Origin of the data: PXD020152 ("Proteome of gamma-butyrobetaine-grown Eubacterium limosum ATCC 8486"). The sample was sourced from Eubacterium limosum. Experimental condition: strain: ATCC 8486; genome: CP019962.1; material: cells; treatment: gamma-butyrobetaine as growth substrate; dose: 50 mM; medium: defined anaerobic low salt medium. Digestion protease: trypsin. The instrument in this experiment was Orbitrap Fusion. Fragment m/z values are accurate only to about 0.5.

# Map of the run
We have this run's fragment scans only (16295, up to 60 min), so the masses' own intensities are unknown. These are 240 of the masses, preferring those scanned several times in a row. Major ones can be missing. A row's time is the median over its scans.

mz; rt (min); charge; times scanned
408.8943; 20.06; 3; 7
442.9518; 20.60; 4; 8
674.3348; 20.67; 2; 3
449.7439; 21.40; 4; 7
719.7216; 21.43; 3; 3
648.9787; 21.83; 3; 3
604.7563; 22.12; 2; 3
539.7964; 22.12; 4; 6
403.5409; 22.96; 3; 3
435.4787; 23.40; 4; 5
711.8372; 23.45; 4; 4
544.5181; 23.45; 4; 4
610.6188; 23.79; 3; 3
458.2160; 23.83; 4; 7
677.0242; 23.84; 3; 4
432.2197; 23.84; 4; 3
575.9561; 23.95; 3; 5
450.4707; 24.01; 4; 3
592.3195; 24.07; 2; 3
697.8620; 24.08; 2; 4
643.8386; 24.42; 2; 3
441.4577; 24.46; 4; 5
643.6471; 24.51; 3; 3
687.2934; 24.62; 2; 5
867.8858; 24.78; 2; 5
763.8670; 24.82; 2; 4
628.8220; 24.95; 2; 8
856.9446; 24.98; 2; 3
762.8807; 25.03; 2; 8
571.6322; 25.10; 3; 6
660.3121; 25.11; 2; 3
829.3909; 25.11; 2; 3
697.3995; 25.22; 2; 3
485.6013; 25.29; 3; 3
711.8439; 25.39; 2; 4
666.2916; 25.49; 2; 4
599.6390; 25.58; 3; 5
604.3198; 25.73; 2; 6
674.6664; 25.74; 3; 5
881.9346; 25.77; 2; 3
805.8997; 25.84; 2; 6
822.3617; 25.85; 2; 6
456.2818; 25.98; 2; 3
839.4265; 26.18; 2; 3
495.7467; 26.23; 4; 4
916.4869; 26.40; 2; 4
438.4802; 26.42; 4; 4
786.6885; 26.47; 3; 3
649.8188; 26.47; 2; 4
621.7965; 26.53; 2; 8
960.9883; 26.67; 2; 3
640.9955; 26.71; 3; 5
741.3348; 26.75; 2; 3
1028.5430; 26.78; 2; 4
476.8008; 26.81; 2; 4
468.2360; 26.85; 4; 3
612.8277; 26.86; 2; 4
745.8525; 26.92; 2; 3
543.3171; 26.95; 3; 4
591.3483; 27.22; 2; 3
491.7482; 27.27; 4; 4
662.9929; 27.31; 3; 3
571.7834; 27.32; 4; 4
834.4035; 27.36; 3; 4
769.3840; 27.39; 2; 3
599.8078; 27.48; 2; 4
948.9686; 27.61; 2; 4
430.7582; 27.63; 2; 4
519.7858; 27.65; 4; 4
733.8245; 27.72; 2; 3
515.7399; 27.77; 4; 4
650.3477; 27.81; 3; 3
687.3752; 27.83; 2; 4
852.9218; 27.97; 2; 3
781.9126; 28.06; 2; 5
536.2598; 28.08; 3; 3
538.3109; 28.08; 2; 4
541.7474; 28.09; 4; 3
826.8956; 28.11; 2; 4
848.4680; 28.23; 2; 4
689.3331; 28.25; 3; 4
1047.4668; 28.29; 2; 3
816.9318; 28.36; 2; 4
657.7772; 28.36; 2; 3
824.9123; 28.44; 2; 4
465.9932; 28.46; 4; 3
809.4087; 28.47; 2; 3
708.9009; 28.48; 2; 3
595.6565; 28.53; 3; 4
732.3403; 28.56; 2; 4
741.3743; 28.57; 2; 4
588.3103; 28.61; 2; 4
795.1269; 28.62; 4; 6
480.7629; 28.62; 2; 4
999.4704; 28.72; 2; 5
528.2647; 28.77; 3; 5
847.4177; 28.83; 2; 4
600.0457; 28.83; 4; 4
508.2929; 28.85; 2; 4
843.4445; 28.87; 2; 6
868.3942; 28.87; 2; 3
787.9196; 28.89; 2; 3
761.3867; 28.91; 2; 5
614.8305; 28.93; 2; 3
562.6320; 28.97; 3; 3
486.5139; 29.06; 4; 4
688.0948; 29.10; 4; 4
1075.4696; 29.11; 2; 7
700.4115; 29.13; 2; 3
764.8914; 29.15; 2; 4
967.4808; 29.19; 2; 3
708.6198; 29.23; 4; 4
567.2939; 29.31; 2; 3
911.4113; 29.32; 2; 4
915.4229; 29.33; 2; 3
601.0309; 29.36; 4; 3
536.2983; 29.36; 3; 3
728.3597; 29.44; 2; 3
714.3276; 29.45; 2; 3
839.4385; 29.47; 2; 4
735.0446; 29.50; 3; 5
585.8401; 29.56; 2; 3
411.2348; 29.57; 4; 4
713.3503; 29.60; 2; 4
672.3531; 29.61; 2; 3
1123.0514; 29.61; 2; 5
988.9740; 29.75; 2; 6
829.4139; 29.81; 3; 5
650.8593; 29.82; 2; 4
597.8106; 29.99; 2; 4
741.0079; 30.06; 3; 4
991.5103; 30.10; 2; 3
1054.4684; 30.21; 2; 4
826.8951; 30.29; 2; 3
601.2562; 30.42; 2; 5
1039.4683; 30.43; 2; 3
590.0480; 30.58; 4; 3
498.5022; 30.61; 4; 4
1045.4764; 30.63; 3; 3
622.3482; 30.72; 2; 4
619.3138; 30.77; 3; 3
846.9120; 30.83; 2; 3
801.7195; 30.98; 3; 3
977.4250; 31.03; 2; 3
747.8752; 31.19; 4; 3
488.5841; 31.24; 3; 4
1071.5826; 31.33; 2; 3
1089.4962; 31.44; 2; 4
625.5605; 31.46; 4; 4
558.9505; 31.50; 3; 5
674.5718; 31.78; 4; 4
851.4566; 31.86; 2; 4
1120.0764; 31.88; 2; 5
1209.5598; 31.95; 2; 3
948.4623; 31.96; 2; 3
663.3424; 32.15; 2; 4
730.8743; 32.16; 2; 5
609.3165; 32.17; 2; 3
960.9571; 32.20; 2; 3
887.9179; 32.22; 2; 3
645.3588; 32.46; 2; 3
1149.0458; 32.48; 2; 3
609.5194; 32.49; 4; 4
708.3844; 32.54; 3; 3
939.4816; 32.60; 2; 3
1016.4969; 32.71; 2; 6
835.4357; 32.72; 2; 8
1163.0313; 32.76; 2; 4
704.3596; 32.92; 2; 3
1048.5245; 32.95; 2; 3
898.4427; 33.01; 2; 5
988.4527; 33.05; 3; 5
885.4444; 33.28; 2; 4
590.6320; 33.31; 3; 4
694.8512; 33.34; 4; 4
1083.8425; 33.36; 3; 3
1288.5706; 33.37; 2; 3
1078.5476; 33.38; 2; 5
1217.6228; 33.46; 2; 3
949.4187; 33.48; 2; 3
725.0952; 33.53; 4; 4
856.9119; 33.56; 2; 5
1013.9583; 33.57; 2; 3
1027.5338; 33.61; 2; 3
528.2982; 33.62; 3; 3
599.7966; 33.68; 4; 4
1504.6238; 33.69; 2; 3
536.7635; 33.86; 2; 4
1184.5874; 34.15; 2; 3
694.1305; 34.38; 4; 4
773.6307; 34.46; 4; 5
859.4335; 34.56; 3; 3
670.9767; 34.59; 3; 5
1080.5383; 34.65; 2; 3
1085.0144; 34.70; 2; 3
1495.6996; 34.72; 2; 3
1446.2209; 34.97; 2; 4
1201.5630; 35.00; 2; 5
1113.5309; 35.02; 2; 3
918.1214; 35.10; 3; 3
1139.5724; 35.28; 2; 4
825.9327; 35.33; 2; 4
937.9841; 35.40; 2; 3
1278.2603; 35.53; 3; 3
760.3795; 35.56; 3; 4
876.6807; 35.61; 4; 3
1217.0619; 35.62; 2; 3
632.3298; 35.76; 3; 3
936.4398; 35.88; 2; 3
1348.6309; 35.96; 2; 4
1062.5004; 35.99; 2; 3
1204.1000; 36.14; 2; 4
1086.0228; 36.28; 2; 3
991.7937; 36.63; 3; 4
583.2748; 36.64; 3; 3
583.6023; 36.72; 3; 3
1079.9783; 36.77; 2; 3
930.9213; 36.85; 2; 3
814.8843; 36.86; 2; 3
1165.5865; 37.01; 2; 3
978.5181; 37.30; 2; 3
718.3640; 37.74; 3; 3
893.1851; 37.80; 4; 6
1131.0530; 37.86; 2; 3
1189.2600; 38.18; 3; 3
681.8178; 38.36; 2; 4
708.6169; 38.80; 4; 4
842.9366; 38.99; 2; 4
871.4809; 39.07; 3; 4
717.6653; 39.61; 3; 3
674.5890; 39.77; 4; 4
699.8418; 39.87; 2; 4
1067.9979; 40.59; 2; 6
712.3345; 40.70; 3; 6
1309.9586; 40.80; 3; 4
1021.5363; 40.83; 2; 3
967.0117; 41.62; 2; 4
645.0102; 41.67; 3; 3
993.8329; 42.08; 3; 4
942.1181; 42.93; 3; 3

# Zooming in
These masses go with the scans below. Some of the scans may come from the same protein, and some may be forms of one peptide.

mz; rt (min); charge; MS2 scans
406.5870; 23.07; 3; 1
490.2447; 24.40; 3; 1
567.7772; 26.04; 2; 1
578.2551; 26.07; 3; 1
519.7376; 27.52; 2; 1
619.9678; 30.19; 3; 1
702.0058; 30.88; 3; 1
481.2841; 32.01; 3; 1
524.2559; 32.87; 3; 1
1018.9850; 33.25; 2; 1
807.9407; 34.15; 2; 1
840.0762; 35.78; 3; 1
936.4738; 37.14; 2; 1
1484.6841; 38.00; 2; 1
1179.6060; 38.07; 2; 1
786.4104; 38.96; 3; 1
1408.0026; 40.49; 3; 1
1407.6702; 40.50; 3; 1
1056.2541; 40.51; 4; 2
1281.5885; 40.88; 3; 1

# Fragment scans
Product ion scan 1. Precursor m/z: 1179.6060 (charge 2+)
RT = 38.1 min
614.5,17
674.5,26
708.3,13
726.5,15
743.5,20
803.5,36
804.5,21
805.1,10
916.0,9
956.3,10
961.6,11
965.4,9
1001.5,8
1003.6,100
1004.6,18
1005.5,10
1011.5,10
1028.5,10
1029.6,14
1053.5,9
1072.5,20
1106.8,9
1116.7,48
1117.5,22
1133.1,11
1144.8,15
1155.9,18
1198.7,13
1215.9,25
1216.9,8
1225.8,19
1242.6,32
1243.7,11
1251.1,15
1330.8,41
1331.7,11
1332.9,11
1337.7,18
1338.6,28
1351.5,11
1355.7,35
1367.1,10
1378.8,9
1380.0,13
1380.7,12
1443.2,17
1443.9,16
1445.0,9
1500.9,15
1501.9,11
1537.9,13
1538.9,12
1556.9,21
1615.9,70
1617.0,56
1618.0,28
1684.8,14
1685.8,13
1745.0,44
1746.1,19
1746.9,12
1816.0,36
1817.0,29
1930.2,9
Marked peaks: {"674.5": "y6", "803.5": "y7", "1003.6": "y9", "1116.7": "y10", "1215.9": "y11", "1330.8": "y12", "1443.9": "y13", "1500.9": "y14", "1615.9": "y15", "1745.0": "y16", "1816.0": "y17", "965.4": "y18++", "614.5": "b6", "743.5": "b7", "1028.5": "b10", "1242.6": "b12", "1355.7": "b13", "1684.8": "b16", "1198.7": "y11-NH3", "726.5": "b7-NH3", "1011.5": "b10-NH3", "1337.7": "b13-H2O", "1338.6": "b13-NH3", "1537.9": "b15-H2O", "804.5": "y7 13C", "1004.6": "y9 13C", "1117.5": "y10 13C", "1216.9": "y11 13C", "1243.7": "b12 13C", "1331.7": "y12 13C", "1445.0": "y13 13C", "1501.9": "y14 13C", "1617.0": "y15 13C", "1685.8": "b16 13C", "1746.1": "y16 13C", "1817.0": "y17 13C"}
What it could be:
1. SNEVLAEN[Deamidated]GIDVISIEASELVR - 98%
Protein: Arginine deiminase (arcA, A0AAC9W1L8)

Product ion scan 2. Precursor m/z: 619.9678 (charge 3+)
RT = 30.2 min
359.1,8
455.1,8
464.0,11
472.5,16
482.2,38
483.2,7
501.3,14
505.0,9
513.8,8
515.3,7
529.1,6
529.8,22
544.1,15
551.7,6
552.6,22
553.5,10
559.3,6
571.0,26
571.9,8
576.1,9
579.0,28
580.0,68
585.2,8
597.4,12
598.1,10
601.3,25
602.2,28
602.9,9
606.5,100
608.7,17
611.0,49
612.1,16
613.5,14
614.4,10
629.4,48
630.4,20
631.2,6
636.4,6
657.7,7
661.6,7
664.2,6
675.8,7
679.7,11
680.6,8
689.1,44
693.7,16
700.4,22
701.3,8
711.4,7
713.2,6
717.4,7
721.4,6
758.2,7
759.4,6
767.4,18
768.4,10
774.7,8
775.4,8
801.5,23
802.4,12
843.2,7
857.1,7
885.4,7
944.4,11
Marked peaks: {"482.2": "y4", "629.4": "y5", "700.4": "y6", "801.5": "y7", "944.4": "b8", "580.0": "b10++", "689.1": "b12++", "717.4": "b13++", "597.4": "b5-H2O", "571.0": "b10-H2O++", "606.5": "b11-H2O++", "483.2": "y4 13C", "630.4": "y5 13C", "701.3": "y6 13C", "802.4": "y7 13C"}
What it could be:
1. DRELTAEEITAFGDYK - 99%
Protein: Uncharacterized protein (B2M23_00705, A0AAC9QRC7)

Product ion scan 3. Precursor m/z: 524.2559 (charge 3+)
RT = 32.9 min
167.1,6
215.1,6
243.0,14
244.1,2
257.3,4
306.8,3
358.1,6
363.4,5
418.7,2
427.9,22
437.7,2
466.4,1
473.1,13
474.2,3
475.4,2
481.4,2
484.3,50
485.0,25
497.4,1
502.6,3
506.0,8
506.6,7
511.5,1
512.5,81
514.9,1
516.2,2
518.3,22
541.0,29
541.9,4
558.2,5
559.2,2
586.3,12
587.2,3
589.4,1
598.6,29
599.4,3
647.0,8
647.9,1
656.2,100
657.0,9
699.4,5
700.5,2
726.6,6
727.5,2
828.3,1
Marked peaks: {"257.3": "y5++", "306.8": "y6++", "363.4": "y7++", "427.9": "y8++", "484.3": "y9++", "541.0": "y10++", "598.6": "y11++", "656.2": "y12++", "558.2": "b10++", "418.7": "y8-H2O++", "647.0": "y12-H2O++", "243.0": "b2-H2O", "358.1": "b3-H2O", "473.1": "b4-H2O", "586.3": "b5-H2O", "518.3": "parent-H2O+++", "474.2": "b4-H2O 13C", "587.2": "b5-H2O 13C"}
What it could be:
1. EMDDLLELVGGSHR - 99%
Protein: Glycerol-3-phosphate dehydrogenase (B2M23_14285, A0AAC9QVA1)

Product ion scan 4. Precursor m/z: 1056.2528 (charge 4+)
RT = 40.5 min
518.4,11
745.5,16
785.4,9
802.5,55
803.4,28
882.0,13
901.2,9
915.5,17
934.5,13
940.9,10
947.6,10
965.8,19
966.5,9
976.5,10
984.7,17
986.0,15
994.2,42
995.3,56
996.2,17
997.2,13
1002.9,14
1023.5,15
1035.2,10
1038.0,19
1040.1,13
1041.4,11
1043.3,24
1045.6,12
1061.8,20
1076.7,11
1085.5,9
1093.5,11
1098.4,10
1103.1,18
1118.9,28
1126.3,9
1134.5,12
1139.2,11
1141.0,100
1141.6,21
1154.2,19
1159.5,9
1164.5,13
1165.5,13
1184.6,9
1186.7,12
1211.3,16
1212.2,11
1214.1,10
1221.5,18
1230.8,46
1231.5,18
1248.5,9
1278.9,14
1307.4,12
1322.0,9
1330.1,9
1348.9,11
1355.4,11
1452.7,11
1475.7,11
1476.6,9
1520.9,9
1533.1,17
Marked peaks: {"745.5": "y6", "802.5": "y7", "915.5": "y8", "1159.5": "y10", "1076.7": "y29+++", "518.4": "b5", "1061.8": "b20++", "1211.3": "b23++", "1475.7": "b27++", "785.4": "y7-NH3", "1141.6": "y10-H2O", "1164.5": "b11-NH3", "1221.5": "b12-NH3 or y21++", "803.4": "y7 13C"}
What it could be:
1. SLSTEFESNADGQEATLLDLIGEEDERIEN[Deamidated]IGNVEDLR - 40%
2. SLSTEFESNADGQEATLLDLIGEEDERIENIGNVEDLR isolated at M+1 - 30%
3. SLSTEFESN[Deamidated]ADGQEATLLDLIGEEDERIENIGNVEDLR - 15%
Protein: RNA polymerase subunit sigma-70 (B2M23_11790, A0AAC9QV96), if the peptide is right

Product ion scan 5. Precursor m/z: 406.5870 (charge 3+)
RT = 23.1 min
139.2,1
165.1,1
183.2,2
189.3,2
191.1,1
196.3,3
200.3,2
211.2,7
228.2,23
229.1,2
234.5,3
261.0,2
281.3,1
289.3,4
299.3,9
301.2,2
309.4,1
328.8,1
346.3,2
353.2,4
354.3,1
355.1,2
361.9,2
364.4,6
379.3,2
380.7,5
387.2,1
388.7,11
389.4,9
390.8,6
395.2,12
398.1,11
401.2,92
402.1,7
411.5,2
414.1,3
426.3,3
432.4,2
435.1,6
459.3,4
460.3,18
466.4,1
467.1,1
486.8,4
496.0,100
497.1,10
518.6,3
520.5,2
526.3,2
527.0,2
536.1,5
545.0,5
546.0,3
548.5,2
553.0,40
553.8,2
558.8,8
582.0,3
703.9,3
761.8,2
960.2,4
Marked peaks: {"460.3": "y8++", "496.0": "y9++", "553.0": "y10++", "228.2": "b2", "299.3": "b3", "398.1": "b4", "459.3": "b8++", "211.2": "b2-NH3", "200.3": "a2"}
What it could be:
1. LNAVLLHRPGK - 99%
Protein: Arginine deiminase (arcA, A0AAC9W1L8)

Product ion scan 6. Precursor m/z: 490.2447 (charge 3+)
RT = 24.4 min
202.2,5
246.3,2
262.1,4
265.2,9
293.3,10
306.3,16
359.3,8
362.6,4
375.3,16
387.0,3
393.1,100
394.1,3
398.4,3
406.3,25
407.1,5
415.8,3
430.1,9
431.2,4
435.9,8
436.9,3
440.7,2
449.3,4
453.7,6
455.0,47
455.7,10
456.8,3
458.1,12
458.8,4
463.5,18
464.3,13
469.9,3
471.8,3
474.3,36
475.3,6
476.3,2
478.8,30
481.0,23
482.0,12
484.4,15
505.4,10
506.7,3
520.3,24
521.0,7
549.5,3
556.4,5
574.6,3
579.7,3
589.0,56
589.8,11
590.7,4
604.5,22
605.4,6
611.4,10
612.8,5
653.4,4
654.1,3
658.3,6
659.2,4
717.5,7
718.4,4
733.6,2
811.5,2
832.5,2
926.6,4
Marked peaks: {"359.3": "y3", "474.3": "y4", "611.4": "y5", "306.3": "y5++", "811.5": "y7", "406.3": "y7++", "926.6": "y8", "520.3": "y9++", "589.0": "y10++", "393.1": "y10+++", "653.4": "y11++", "293.3": "b2", "658.3": "b5", "455.0": "y8-H2O++", "265.2": "a2", "430.1": "b3 or b7++", "484.4": "parent-H2O+++", "475.3": "y4 13C"}
What it could be:
1. YEHIDSLHDALR - 99%
Protein: Arginine deiminase (arcA, A0AAC9W1L8)

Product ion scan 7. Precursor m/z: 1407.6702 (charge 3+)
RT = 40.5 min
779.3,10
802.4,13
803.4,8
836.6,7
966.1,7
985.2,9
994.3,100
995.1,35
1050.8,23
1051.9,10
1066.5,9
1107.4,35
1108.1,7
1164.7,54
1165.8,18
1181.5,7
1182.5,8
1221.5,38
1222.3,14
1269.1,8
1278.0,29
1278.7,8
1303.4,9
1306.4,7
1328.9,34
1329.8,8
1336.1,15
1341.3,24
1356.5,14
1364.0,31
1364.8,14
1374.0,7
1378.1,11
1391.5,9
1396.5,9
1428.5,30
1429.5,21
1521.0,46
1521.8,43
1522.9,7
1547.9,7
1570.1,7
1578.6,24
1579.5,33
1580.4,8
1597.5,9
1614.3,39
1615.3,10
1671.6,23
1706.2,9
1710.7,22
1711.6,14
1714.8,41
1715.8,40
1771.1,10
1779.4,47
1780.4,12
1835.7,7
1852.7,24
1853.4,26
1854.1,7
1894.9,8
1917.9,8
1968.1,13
Marked peaks: {"802.4": "y7", "836.6": "y14++", "994.3": "y17++", "1050.8": "y18++", "1107.4": "y19++", "1164.7": "y20++", "1278.0": "y22++", "1364.0": "y24++", "1428.5": "y25++", "1521.0": "y27++", "1578.6": "y28++", "1714.8": "y31++", "1852.7": "y33++", "1341.3": "y36+++", "1066.5": "b10", "1181.5": "b11", "1710.7": "b31++", "1221.5": "y21++ or b12-NH3", "803.4": "y7 13C"}
What it could be:
1. SLSTEFESNADGQEATLLDLIGEEDERIENIGNVEDLR - 90%
Protein: RNA polymerase subunit sigma-70 (B2M23_11790, A0AAC9QV96)

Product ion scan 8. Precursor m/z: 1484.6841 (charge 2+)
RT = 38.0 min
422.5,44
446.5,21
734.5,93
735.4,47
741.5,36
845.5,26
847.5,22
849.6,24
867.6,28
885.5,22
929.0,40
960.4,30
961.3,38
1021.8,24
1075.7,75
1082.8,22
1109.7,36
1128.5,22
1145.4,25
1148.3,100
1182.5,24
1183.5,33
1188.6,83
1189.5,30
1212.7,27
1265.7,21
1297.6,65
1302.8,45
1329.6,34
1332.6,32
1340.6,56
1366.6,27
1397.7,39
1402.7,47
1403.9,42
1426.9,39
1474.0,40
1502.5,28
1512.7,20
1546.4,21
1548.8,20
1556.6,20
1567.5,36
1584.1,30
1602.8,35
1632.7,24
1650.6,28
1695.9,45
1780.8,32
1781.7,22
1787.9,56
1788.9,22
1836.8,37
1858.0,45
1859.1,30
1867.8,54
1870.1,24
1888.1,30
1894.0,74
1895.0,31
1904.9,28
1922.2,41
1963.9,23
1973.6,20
Marked peaks: {"734.5": "y6", "847.5": "y7", "960.4": "y8", "1075.7": "y9", "1188.6": "y10", "1402.7": "y12", "1474.0": "y13", "1602.8": "y14", "1787.9": "y16", "1366.6": "b13", "1780.8": "b17", "1894.0": "b18", "885.5": "y16-H2O++", "1548.8": "b15-H2O", "1650.6": "b16-NH3", "735.4": "y6 13C", "1189.5": "y10 13C", "1403.9": "y12 13C", "1781.7": "b17 13C", "1788.9": "y16 13C", "1895.0": "b18 13C"}
What it could be:
1. SLSTEFESNADGQEATLLDLIGEEDER - 90%
Protein: RNA polymerase subunit sigma-70 (B2M23_11790, A0AAC9QV96)

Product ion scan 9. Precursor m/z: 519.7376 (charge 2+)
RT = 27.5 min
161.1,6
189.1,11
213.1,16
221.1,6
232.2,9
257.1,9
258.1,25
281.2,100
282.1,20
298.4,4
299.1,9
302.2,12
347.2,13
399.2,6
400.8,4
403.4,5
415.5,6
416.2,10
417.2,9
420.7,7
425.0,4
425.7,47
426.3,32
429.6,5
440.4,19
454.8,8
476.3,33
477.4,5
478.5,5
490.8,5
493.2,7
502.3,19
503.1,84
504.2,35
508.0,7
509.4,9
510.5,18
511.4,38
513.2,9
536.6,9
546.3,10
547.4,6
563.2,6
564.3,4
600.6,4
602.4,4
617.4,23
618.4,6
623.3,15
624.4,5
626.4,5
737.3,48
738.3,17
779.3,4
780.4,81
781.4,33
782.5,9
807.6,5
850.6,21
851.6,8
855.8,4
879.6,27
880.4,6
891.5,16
Marked peaks: {"232.2": "y2", "347.2": "y3", "476.3": "y4", "623.3": "y5", "737.3": "y6", "425.7": "y7++", "189.1": "b2", "302.2": "b3", "416.2": "b4", "563.2": "b5", "399.2": "b4-NH3", "546.3": "b5-NH3", "161.1": "a2", "779.3": "a7", "477.4": "y4 13C", "624.4": "y5 13C", "738.3": "y6 13C"}
What it could be:
1. GMLNFEDGR - 99%
Protein: Glycerol-3-phosphate dehydrogenase (B2M23_14285, A0AAC9QVA1)

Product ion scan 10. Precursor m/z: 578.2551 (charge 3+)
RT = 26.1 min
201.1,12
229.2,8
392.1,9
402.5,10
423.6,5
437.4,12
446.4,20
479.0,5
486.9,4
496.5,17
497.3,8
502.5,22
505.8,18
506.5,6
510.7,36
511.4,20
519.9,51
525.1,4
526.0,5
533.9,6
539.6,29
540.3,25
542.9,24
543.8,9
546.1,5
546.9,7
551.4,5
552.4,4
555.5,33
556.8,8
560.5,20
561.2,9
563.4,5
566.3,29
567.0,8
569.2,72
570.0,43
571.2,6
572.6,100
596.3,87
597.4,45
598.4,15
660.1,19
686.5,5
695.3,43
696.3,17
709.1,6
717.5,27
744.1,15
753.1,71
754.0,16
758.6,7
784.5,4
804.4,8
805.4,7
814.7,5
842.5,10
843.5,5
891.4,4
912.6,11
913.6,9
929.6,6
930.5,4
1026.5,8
Marked peaks: {"392.1": "y3", "596.3": "y5", "695.3": "y6", "842.5": "y7", "929.6": "y8", "533.9": "y9++", "660.1": "y11++", "717.5": "y12++", "753.1": "y13++", "502.5": "y13+++", "229.2": "b2", "804.4": "b7", "402.5": "b7++", "891.4": "b8", "446.4": "b8++", "519.9": "b9++", "569.2": "b10++", "744.1": "y13-H2O++", "437.4": "b8-H2O++", "510.7": "b9-H2O++", "560.5": "b10-H2O++", "201.1": "a2", "572.6": "parent-H2O+++", "597.4": "y5 13C", "696.3": "y6 13C", "843.5": "y7 13C", "930.5": "y8 13C"}
What it could be:
1. DLADHDHSFVGFC[Carbamidomethyl]GR - 99%
Protein: Glycerol-3-phosphate dehydrogenase (B2M23_14285, A0AAC9QVA1)

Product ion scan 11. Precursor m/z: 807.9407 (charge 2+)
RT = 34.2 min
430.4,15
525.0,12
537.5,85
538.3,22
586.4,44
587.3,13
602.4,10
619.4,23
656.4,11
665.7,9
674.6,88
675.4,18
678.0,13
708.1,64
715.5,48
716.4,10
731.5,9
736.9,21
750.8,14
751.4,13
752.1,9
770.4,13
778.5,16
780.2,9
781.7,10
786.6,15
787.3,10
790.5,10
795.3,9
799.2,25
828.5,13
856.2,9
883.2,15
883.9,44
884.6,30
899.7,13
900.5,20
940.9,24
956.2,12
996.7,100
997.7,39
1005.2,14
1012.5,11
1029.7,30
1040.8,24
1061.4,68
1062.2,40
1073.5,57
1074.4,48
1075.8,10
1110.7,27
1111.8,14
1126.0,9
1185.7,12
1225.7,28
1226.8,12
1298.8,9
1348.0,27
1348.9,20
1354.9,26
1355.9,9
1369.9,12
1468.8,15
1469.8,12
Marked peaks: {"430.4": "y4", "586.4": "y6", "715.5": "y7", "828.5": "y8", "899.7": "y9", "996.7": "y10", "1110.7": "y11", "1225.7": "y12", "1354.9": "y13", "678.0": "y13++", "619.4": "b5", "716.4": "b6", "900.5": "b8", "1029.7": "b9", "1185.7": "b11", "1298.8": "b12", "1369.9": "b13", "1468.8": "b14", "602.4": "b5-NH3", "770.4": "b7-NH3", "1012.5": "b9-NH3", "799.2": "parent-H2O++", "587.3": "y6 13C", "997.7": "y10 13C", "1111.8": "y11 13C", "1226.8": "y12 13C", "1355.9": "y13 13C", "1469.8": "b14 13C"}
What it could be:
1. LFEDNPALEGVLAVK - 99%
Protein: Arginine deiminase (arcA, A0AAC9W1L8)

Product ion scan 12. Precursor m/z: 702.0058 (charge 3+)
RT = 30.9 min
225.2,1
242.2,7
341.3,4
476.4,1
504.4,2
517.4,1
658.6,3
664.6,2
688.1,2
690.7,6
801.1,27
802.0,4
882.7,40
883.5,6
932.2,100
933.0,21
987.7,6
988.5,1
Marked peaks: {"517.4": "y5", "801.1": "y13++", "882.7": "y14++", "932.2": "y15++", "664.6": "y16+++", "242.2": "b2", "341.3": "b3", "504.4": "b4"}
What it could be:
1. LQVYPEYWEEHLPEGSK - 90%
Protein: Glycerol-3-phosphate dehydrogenase (B2M23_14285, A0AAC9QVA1)

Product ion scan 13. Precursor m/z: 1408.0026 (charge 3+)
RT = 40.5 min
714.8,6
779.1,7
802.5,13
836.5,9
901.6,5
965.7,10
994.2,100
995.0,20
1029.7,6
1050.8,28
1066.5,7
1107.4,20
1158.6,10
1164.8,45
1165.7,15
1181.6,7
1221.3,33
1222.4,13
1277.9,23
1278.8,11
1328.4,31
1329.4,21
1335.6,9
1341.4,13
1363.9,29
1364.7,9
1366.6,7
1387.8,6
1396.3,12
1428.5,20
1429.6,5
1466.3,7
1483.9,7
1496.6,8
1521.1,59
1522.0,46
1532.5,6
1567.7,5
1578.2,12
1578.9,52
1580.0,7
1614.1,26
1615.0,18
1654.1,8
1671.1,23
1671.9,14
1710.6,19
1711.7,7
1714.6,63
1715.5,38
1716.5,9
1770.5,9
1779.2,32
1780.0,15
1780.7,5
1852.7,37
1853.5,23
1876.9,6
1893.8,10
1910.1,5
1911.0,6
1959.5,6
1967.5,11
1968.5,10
Marked peaks: {"802.5": "y7", "1029.7": "y9", "1158.6": "y10", "779.1": "y13++", "836.5": "y14++", "965.7": "y16++", "994.2": "y17++", "1050.8": "y18++", "1107.4": "y19++", "1164.8": "y20++", "1221.3": "y21++", "1277.9": "y22++", "1328.4": "y23++", "1363.9": "y24++", "1428.5": "y25++", "1521.1": "y27++", "1578.9": "y28++", "1614.1": "y29++", "1671.1": "y30++", "1714.6": "y31++", "1779.2": "y32++", "1852.7": "y33++", "1341.4": "y36+++", "1066.5": "b10", "1181.6": "b11", "1496.6": "b14", "1567.7": "b15", "1654.1": "b30++", "1710.6": "b31++", "1483.9": "y26-H2O++", "1770.5": "y32-H2O++", "1876.9": "b18-H2O"}
What it could be:
1. SLSTEFESNADGQ[Deamidated]EATLLDLIGEEDERIENIGNVEDLR - 50%
2. SLSTEFESNADGQEATLLDLIGEEDERIENIGNVEDLR isolated at M+1 - 25%
3. SLSTEFESN[Deamidated]ADGQEATLLDLIGEEDERIENIGNVEDLR - 10%
Protein: RNA polymerase subunit sigma-70 (B2M23_11790, A0AAC9QV96)

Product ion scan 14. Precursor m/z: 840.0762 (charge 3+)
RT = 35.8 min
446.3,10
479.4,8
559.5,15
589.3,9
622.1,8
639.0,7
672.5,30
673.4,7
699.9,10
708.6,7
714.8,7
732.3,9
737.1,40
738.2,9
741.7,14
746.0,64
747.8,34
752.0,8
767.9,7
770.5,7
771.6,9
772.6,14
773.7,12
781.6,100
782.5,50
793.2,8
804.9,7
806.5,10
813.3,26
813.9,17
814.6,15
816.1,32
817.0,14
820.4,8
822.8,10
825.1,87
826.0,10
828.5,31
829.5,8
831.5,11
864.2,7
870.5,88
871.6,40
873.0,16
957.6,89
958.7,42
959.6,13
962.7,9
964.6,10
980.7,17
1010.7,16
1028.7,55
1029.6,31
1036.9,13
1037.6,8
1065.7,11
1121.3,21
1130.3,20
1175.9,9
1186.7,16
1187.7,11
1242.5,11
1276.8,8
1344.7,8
Marked peaks: {"446.3": "y4", "559.5": "y5", "672.5": "y6", "870.5": "y8", "957.6": "y9", "479.4": "y9++", "1028.7": "y10", "1175.9": "y11", "1276.8": "y12", "639.0": "y12++", "747.8": "y20+++", "1242.5": "b10", "622.1": "b10++", "746.0": "b12++", "781.6": "b13++", "825.1": "b14++", "980.7": "b17++", "1065.7": "b19++", "1130.3": "b20++", "1186.7": "b21++", "1010.7": "y10-H2O", "737.1": "b12-H2O++", "772.6": "b13-H2O++", "816.1": "b14-H2O++", "673.4": "y6 13C", "871.6": "y8 13C", "958.7": "y9 13C", "1029.6": "y10 13C"}
What it could be:
1. YDPDRGFEFDTFASPTIIGEIK - 99%
Protein: RNA polymerase subunit sigma-70 (B2M23_11790, A0AAC9QV96)

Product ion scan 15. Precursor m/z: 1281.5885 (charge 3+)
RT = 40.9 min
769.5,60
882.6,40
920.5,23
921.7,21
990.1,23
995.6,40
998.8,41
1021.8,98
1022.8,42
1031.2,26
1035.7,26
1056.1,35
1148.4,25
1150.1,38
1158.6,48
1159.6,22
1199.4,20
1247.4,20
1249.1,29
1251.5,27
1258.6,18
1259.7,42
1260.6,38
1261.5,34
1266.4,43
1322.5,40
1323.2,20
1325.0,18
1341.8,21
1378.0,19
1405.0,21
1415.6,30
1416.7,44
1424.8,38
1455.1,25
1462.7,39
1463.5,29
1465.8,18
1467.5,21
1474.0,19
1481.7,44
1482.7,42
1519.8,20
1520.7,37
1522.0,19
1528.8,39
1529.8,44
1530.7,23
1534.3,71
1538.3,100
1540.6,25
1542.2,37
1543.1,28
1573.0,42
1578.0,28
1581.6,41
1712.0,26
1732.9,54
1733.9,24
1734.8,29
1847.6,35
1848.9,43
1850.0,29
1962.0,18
Marked peaks: {"769.5": "y6", "882.6": "y7", "995.6": "y8", "1158.6": "y9", "1415.6": "y11", "1528.8": "y12", "1732.9": "y14", "1148.4": "y19++", "1405.0": "y24++", "920.5": "b8", "1035.7": "b9", "998.8": "b18++", "1056.1": "b19++", "1424.8": "b25++", "1581.6": "b28++", "1848.9": "b32++", "1259.7": "b11-H2O", "1159.6": "y9 13C", "1260.6": "b11-H2O 13C", "1733.9": "y14 13C"}
What it could be:
1. ENLVHDVIDQNPSSGNYIDGFLQEYLLSMEDC[Carbamidomethyl]K - 90%
Protein: Arginine deiminase (arcA, A0AAC9W1L8)

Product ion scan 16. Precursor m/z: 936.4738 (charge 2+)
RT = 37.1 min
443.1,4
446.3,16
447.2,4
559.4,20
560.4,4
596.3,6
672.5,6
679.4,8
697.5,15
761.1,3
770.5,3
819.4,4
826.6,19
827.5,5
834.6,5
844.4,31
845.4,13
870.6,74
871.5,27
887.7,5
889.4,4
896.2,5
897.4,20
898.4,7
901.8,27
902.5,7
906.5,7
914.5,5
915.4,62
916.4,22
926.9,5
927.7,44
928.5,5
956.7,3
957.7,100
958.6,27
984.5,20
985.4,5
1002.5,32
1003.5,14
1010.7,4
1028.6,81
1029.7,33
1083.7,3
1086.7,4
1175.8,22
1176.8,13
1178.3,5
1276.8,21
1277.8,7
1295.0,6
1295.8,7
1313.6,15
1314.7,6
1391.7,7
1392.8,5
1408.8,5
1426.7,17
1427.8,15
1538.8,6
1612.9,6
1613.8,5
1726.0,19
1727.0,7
Relative to scan 14, this peptide measures about 646.27 Da lighter. The peaks in common include scan 14's y4, y5, y6, y8, y9, y10, y11 and y12. Moved by the same mass: that scan's b10 to 596.3 (b5 here).
Marked peaks: {"446.3": "y4", "559.4": "y5", "672.5": "y6", "870.6": "y8", "957.7": "y9", "1028.6": "y10", "1175.8": "y11", "1276.8": "y12", "1391.7": "y13", "1538.8": "y14", "834.6": "y15++", "596.3": "b5", "697.5": "b6", "844.4": "b7", "915.4": "b8", "1002.5": "b9", "1313.6": "b12", "1426.7": "b13", "1612.9": "b15", "1726.0": "b16", "1010.7": "y10-H2O", "679.4": "b6-H2O", "897.4": "b8-H2O", "984.5": "b9-H2O", "1408.8": "b13-H2O", "927.7": "parent-H2O++", "447.2": "y4 13C", "560.4": "y5 13C", "845.4": "b7 13C", "871.5": "y8 13C", "898.4": "b8-H2O 13C", "916.4": "b8 13C", "958.6": "y9 13C", "985.4": "b9-H2O 13C", "1003.5": "b9 13C", "1029.7": "y10 13C", "1176.8": "y11 13C", "1277.8": "y12 13C", "1314.7": "b12 13C", "1392.8": "y13 13C", "1427.8": "b13 13C", "1613.8": "b15 13C", "1727.0": "b16 13C"}
What it could be:
1. GFEFDTFASPTIIGEIK - 99%
Protein: RNA polymerase subunit sigma-70 (B2M23_11790, A0AAC9QV96)

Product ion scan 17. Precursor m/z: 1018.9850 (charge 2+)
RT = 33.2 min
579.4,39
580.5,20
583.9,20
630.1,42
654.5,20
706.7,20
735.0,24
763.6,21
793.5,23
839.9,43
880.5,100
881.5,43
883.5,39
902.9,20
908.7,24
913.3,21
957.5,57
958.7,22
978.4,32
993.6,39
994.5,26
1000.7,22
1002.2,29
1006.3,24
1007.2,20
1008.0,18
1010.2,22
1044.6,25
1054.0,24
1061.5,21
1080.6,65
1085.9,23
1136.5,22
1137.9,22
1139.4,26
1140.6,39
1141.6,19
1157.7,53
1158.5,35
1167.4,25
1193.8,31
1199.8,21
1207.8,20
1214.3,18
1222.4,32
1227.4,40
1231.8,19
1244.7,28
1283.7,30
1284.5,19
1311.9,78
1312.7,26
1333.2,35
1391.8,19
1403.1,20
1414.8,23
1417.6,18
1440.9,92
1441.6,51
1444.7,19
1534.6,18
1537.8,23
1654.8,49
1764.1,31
Marked peaks: {"793.5": "y7", "880.5": "y8", "993.6": "y9", "1080.6": "y10", "1440.9": "y14", "1654.8": "y16", "913.3": "y18++", "654.5": "b7", "957.5": "b10", "1044.6": "b11", "1157.7": "b12", "1244.7": "b13", "579.4": "b6-H2O", "1444.7": "b15-H2O", "1010.2": "parent-H2O++", "580.5": "b6-H2O 13C", "881.5": "y8 13C", "994.5": "y9 13C", "1158.5": "b12 13C"}
What it could be:
1. DPAVTIGDGMSISSMATEVR - 99%
Protein: Arginine deiminase (arcA, A0AAC9W1L8)

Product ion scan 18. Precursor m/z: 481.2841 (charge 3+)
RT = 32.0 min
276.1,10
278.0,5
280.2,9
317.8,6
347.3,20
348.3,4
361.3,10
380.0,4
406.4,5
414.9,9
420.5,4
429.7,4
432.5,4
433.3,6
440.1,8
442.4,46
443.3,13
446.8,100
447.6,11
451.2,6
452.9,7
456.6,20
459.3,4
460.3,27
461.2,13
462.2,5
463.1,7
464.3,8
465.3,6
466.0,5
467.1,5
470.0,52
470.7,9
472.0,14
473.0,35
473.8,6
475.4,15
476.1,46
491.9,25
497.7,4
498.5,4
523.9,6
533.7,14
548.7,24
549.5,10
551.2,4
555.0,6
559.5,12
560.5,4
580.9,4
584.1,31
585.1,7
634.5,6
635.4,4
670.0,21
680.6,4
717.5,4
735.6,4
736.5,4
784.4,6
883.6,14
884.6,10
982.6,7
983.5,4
Marked peaks: {"276.1": "y2", "347.3": "y3", "460.3": "y4", "559.5": "y5", "280.2": "y5++", "784.4": "b8", "883.6": "b9", "442.4": "b9++", "982.6": "b10", "491.9": "b10++", "548.7": "b11++", "584.1": "b12++", "634.5": "b13++", "475.4": "parent-H2O+++", "560.5": "y5 13C", "884.6": "b9 13C", "983.5": "b10 13C"}
What it could be:
1. LAGQTLEAVVIATR - 90%
Protein: Glycerol-3-phosphate dehydrogenase (B2M23_14285, A0AAC9QVA1)

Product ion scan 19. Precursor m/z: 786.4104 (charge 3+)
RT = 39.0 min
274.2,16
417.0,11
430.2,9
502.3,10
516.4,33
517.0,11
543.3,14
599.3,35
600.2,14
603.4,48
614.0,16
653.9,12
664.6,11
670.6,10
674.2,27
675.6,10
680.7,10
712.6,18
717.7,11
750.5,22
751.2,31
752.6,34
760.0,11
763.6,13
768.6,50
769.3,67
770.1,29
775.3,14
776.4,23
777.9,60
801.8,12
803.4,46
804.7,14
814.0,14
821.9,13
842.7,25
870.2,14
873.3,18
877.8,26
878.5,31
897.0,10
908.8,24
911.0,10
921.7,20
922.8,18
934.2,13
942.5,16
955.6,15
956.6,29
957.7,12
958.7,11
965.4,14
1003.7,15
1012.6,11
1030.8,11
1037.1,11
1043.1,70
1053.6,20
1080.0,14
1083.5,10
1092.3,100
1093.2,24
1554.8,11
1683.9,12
Relative to scan 1, the neutral mass is about 0.99 Da lighter. Shared peaks include that scan's y6, y7 and y9.
Marked peaks: {"274.2": "y2", "516.4": "y4", "603.4": "y5", "674.2": "y6", "803.4": "y7", "1003.7": "y9", "502.3": "y9++", "751.2": "y14++", "430.2": "b4", "543.3": "b5", "1554.8": "b15", "777.9": "b15++", "1683.9": "b16", "842.7": "b16++", "877.8": "b17++", "921.7": "b18++", "1092.3": "b21++", "599.3": "y11-H2O++", "955.6": "y18-H2O++", "712.6": "b14-H2O++", "769.3": "b15-H2O++"}
What it could be:
1. SNEVLAENGIDVISIEASELVR - 90%
Protein: Arginine deiminase (arcA, A0AAC9W1L8)

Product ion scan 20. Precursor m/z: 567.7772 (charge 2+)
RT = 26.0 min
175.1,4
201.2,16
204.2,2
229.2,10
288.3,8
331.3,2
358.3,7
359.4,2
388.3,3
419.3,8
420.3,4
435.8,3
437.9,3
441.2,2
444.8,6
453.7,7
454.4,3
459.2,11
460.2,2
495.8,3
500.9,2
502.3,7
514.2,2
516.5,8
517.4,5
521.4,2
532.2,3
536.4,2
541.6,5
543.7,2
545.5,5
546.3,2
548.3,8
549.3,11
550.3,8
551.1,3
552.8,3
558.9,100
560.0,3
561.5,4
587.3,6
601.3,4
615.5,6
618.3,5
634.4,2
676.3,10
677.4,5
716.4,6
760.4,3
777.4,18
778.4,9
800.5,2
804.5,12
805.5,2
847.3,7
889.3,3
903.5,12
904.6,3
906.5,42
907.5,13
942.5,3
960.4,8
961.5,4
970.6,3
Marked peaks: {"175.1": "y1", "288.3": "y2", "419.3": "y3", "548.3": "y4", "676.3": "y5", "777.4": "y6", "906.5": "y7", "229.2": "b2", "358.3": "b3", "459.2": "b4", "587.3": "b5", "716.4": "b6", "847.3": "b7", "960.4": "b8", "760.4": "y6-NH3", "441.2": "b4-H2O", "942.5": "b8-H2O", "201.2": "a2", "558.9": "parent-H2O++", "359.4": "b3 13C", "460.2": "b4 13C", "677.4": "y5 13C", "778.4": "y6 13C", "907.5": "y7 13C", "961.5": "b8 13C"}
What it could be:
1. DIETQEMLR - 99%
Protein: Glycerol-3-phosphate dehydrogenase (B2M23_14285, A0AAC9QVA1)

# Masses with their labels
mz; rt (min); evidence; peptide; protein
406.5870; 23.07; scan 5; LNAVLLHRPGK; arcA
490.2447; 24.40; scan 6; YEHIDSLHDALR; arcA
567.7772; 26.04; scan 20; DIETQEMLR; Glycerol-3-phosphate dehydrogenase (A0AAC9QVA1)
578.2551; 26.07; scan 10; DLADHDHSFVGFC[Carbamidomethyl]GR; Glycerol-3-phosphate dehydrogenase (A0AAC9QVA1)
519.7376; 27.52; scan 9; GMLNFEDGR; Glycerol-3-phosphate dehydrogenase (A0AAC9QVA1)
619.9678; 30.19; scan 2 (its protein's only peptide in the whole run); DRELTAEEITAFGDYK; Uncharacterized protein (A0AAC9QRC7) (rests on one peptide)
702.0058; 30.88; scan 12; LQVYPEYWEEHLPEGSK; Glycerol-3-phosphate dehydrogenase (A0AAC9QVA1)
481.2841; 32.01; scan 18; LAGQTLEAVVIATR; Glycerol-3-phosphate dehydrogenase (A0AAC9QVA1)
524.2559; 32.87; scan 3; EMDDLLELVGGSHR; Glycerol-3-phosphate dehydrogenase (A0AAC9QVA1)
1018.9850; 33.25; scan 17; DPAVTIGDGMSISSMATEVR; arcA
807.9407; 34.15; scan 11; LFEDNPALEGVLAVK; arcA
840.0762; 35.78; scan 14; YDPDRGFEFDTFASPTIIGEIK; RNA polymerase subunit sigma-70 (A0AAC9QV96)
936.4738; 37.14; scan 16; GFEFDTFASPTIIGEIK; RNA polymerase subunit sigma-70 (A0AAC9QV96)
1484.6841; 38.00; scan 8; SLSTEFESNADGQEATLLDLIGEEDER; RNA polymerase subunit sigma-70 (A0AAC9QV96)
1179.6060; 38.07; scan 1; SNEVLAEN[Deamidated]GIDVISIEASELVR; arcA
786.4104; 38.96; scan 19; SNEVLAENGIDVISIEASELVR; arcA
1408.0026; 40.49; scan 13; SLSTEFESNADGQ[Deamidated]EATLLDLIGEEDERIENIGNVEDLR (modification uncertain); RNA polymerase subunit sigma-70 (A0AAC9QV96)
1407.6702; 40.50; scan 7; SLSTEFESNADGQEATLLDLIGEEDERIENIGNVEDLR; RNA polymerase subunit sigma-70 (A0AAC9QV96)
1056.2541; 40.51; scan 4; SLSTEFESNADGQEATLLDLIGEEDERIEN[Deamidated]IGNVEDLR (only a guess); RNA polymerase subunit sigma-70 (A0AAC9QV96), if the peptide is right
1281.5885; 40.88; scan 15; ENLVHDVIDQNPSSGNYIDGFLQEYLLSMEDC[Carbamidomethyl]K; arcA

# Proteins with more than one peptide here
- Scans 1, 5, 6, 11, 15, 17 and 19: 6 peptides of Arginine deiminase (arcA, A0AAC9W1L8). These scans cover residues 15-25, 85-117, 165-184, 251-265, 312-323 and 372-393 of its 411 residues.
- Scans 3, 9, 10, 12, 18 and 20: 6 peptides of Glycerol-3-phosphate dehydrogenase (B2M23_14285, A0AAC9QVA1). These scans cover residues 109-134, 148-171, 235-248 and 286-299 of its 346 residues.
- Scans 7, 8, 13, 14 and 16: 4 peptides of RNA polymerase subunit sigma-70 (B2M23_11790, A0AAC9QV96). These scans cover residues 71-92 and 160-197 of its 250 residues. Scan 4 may belong here too.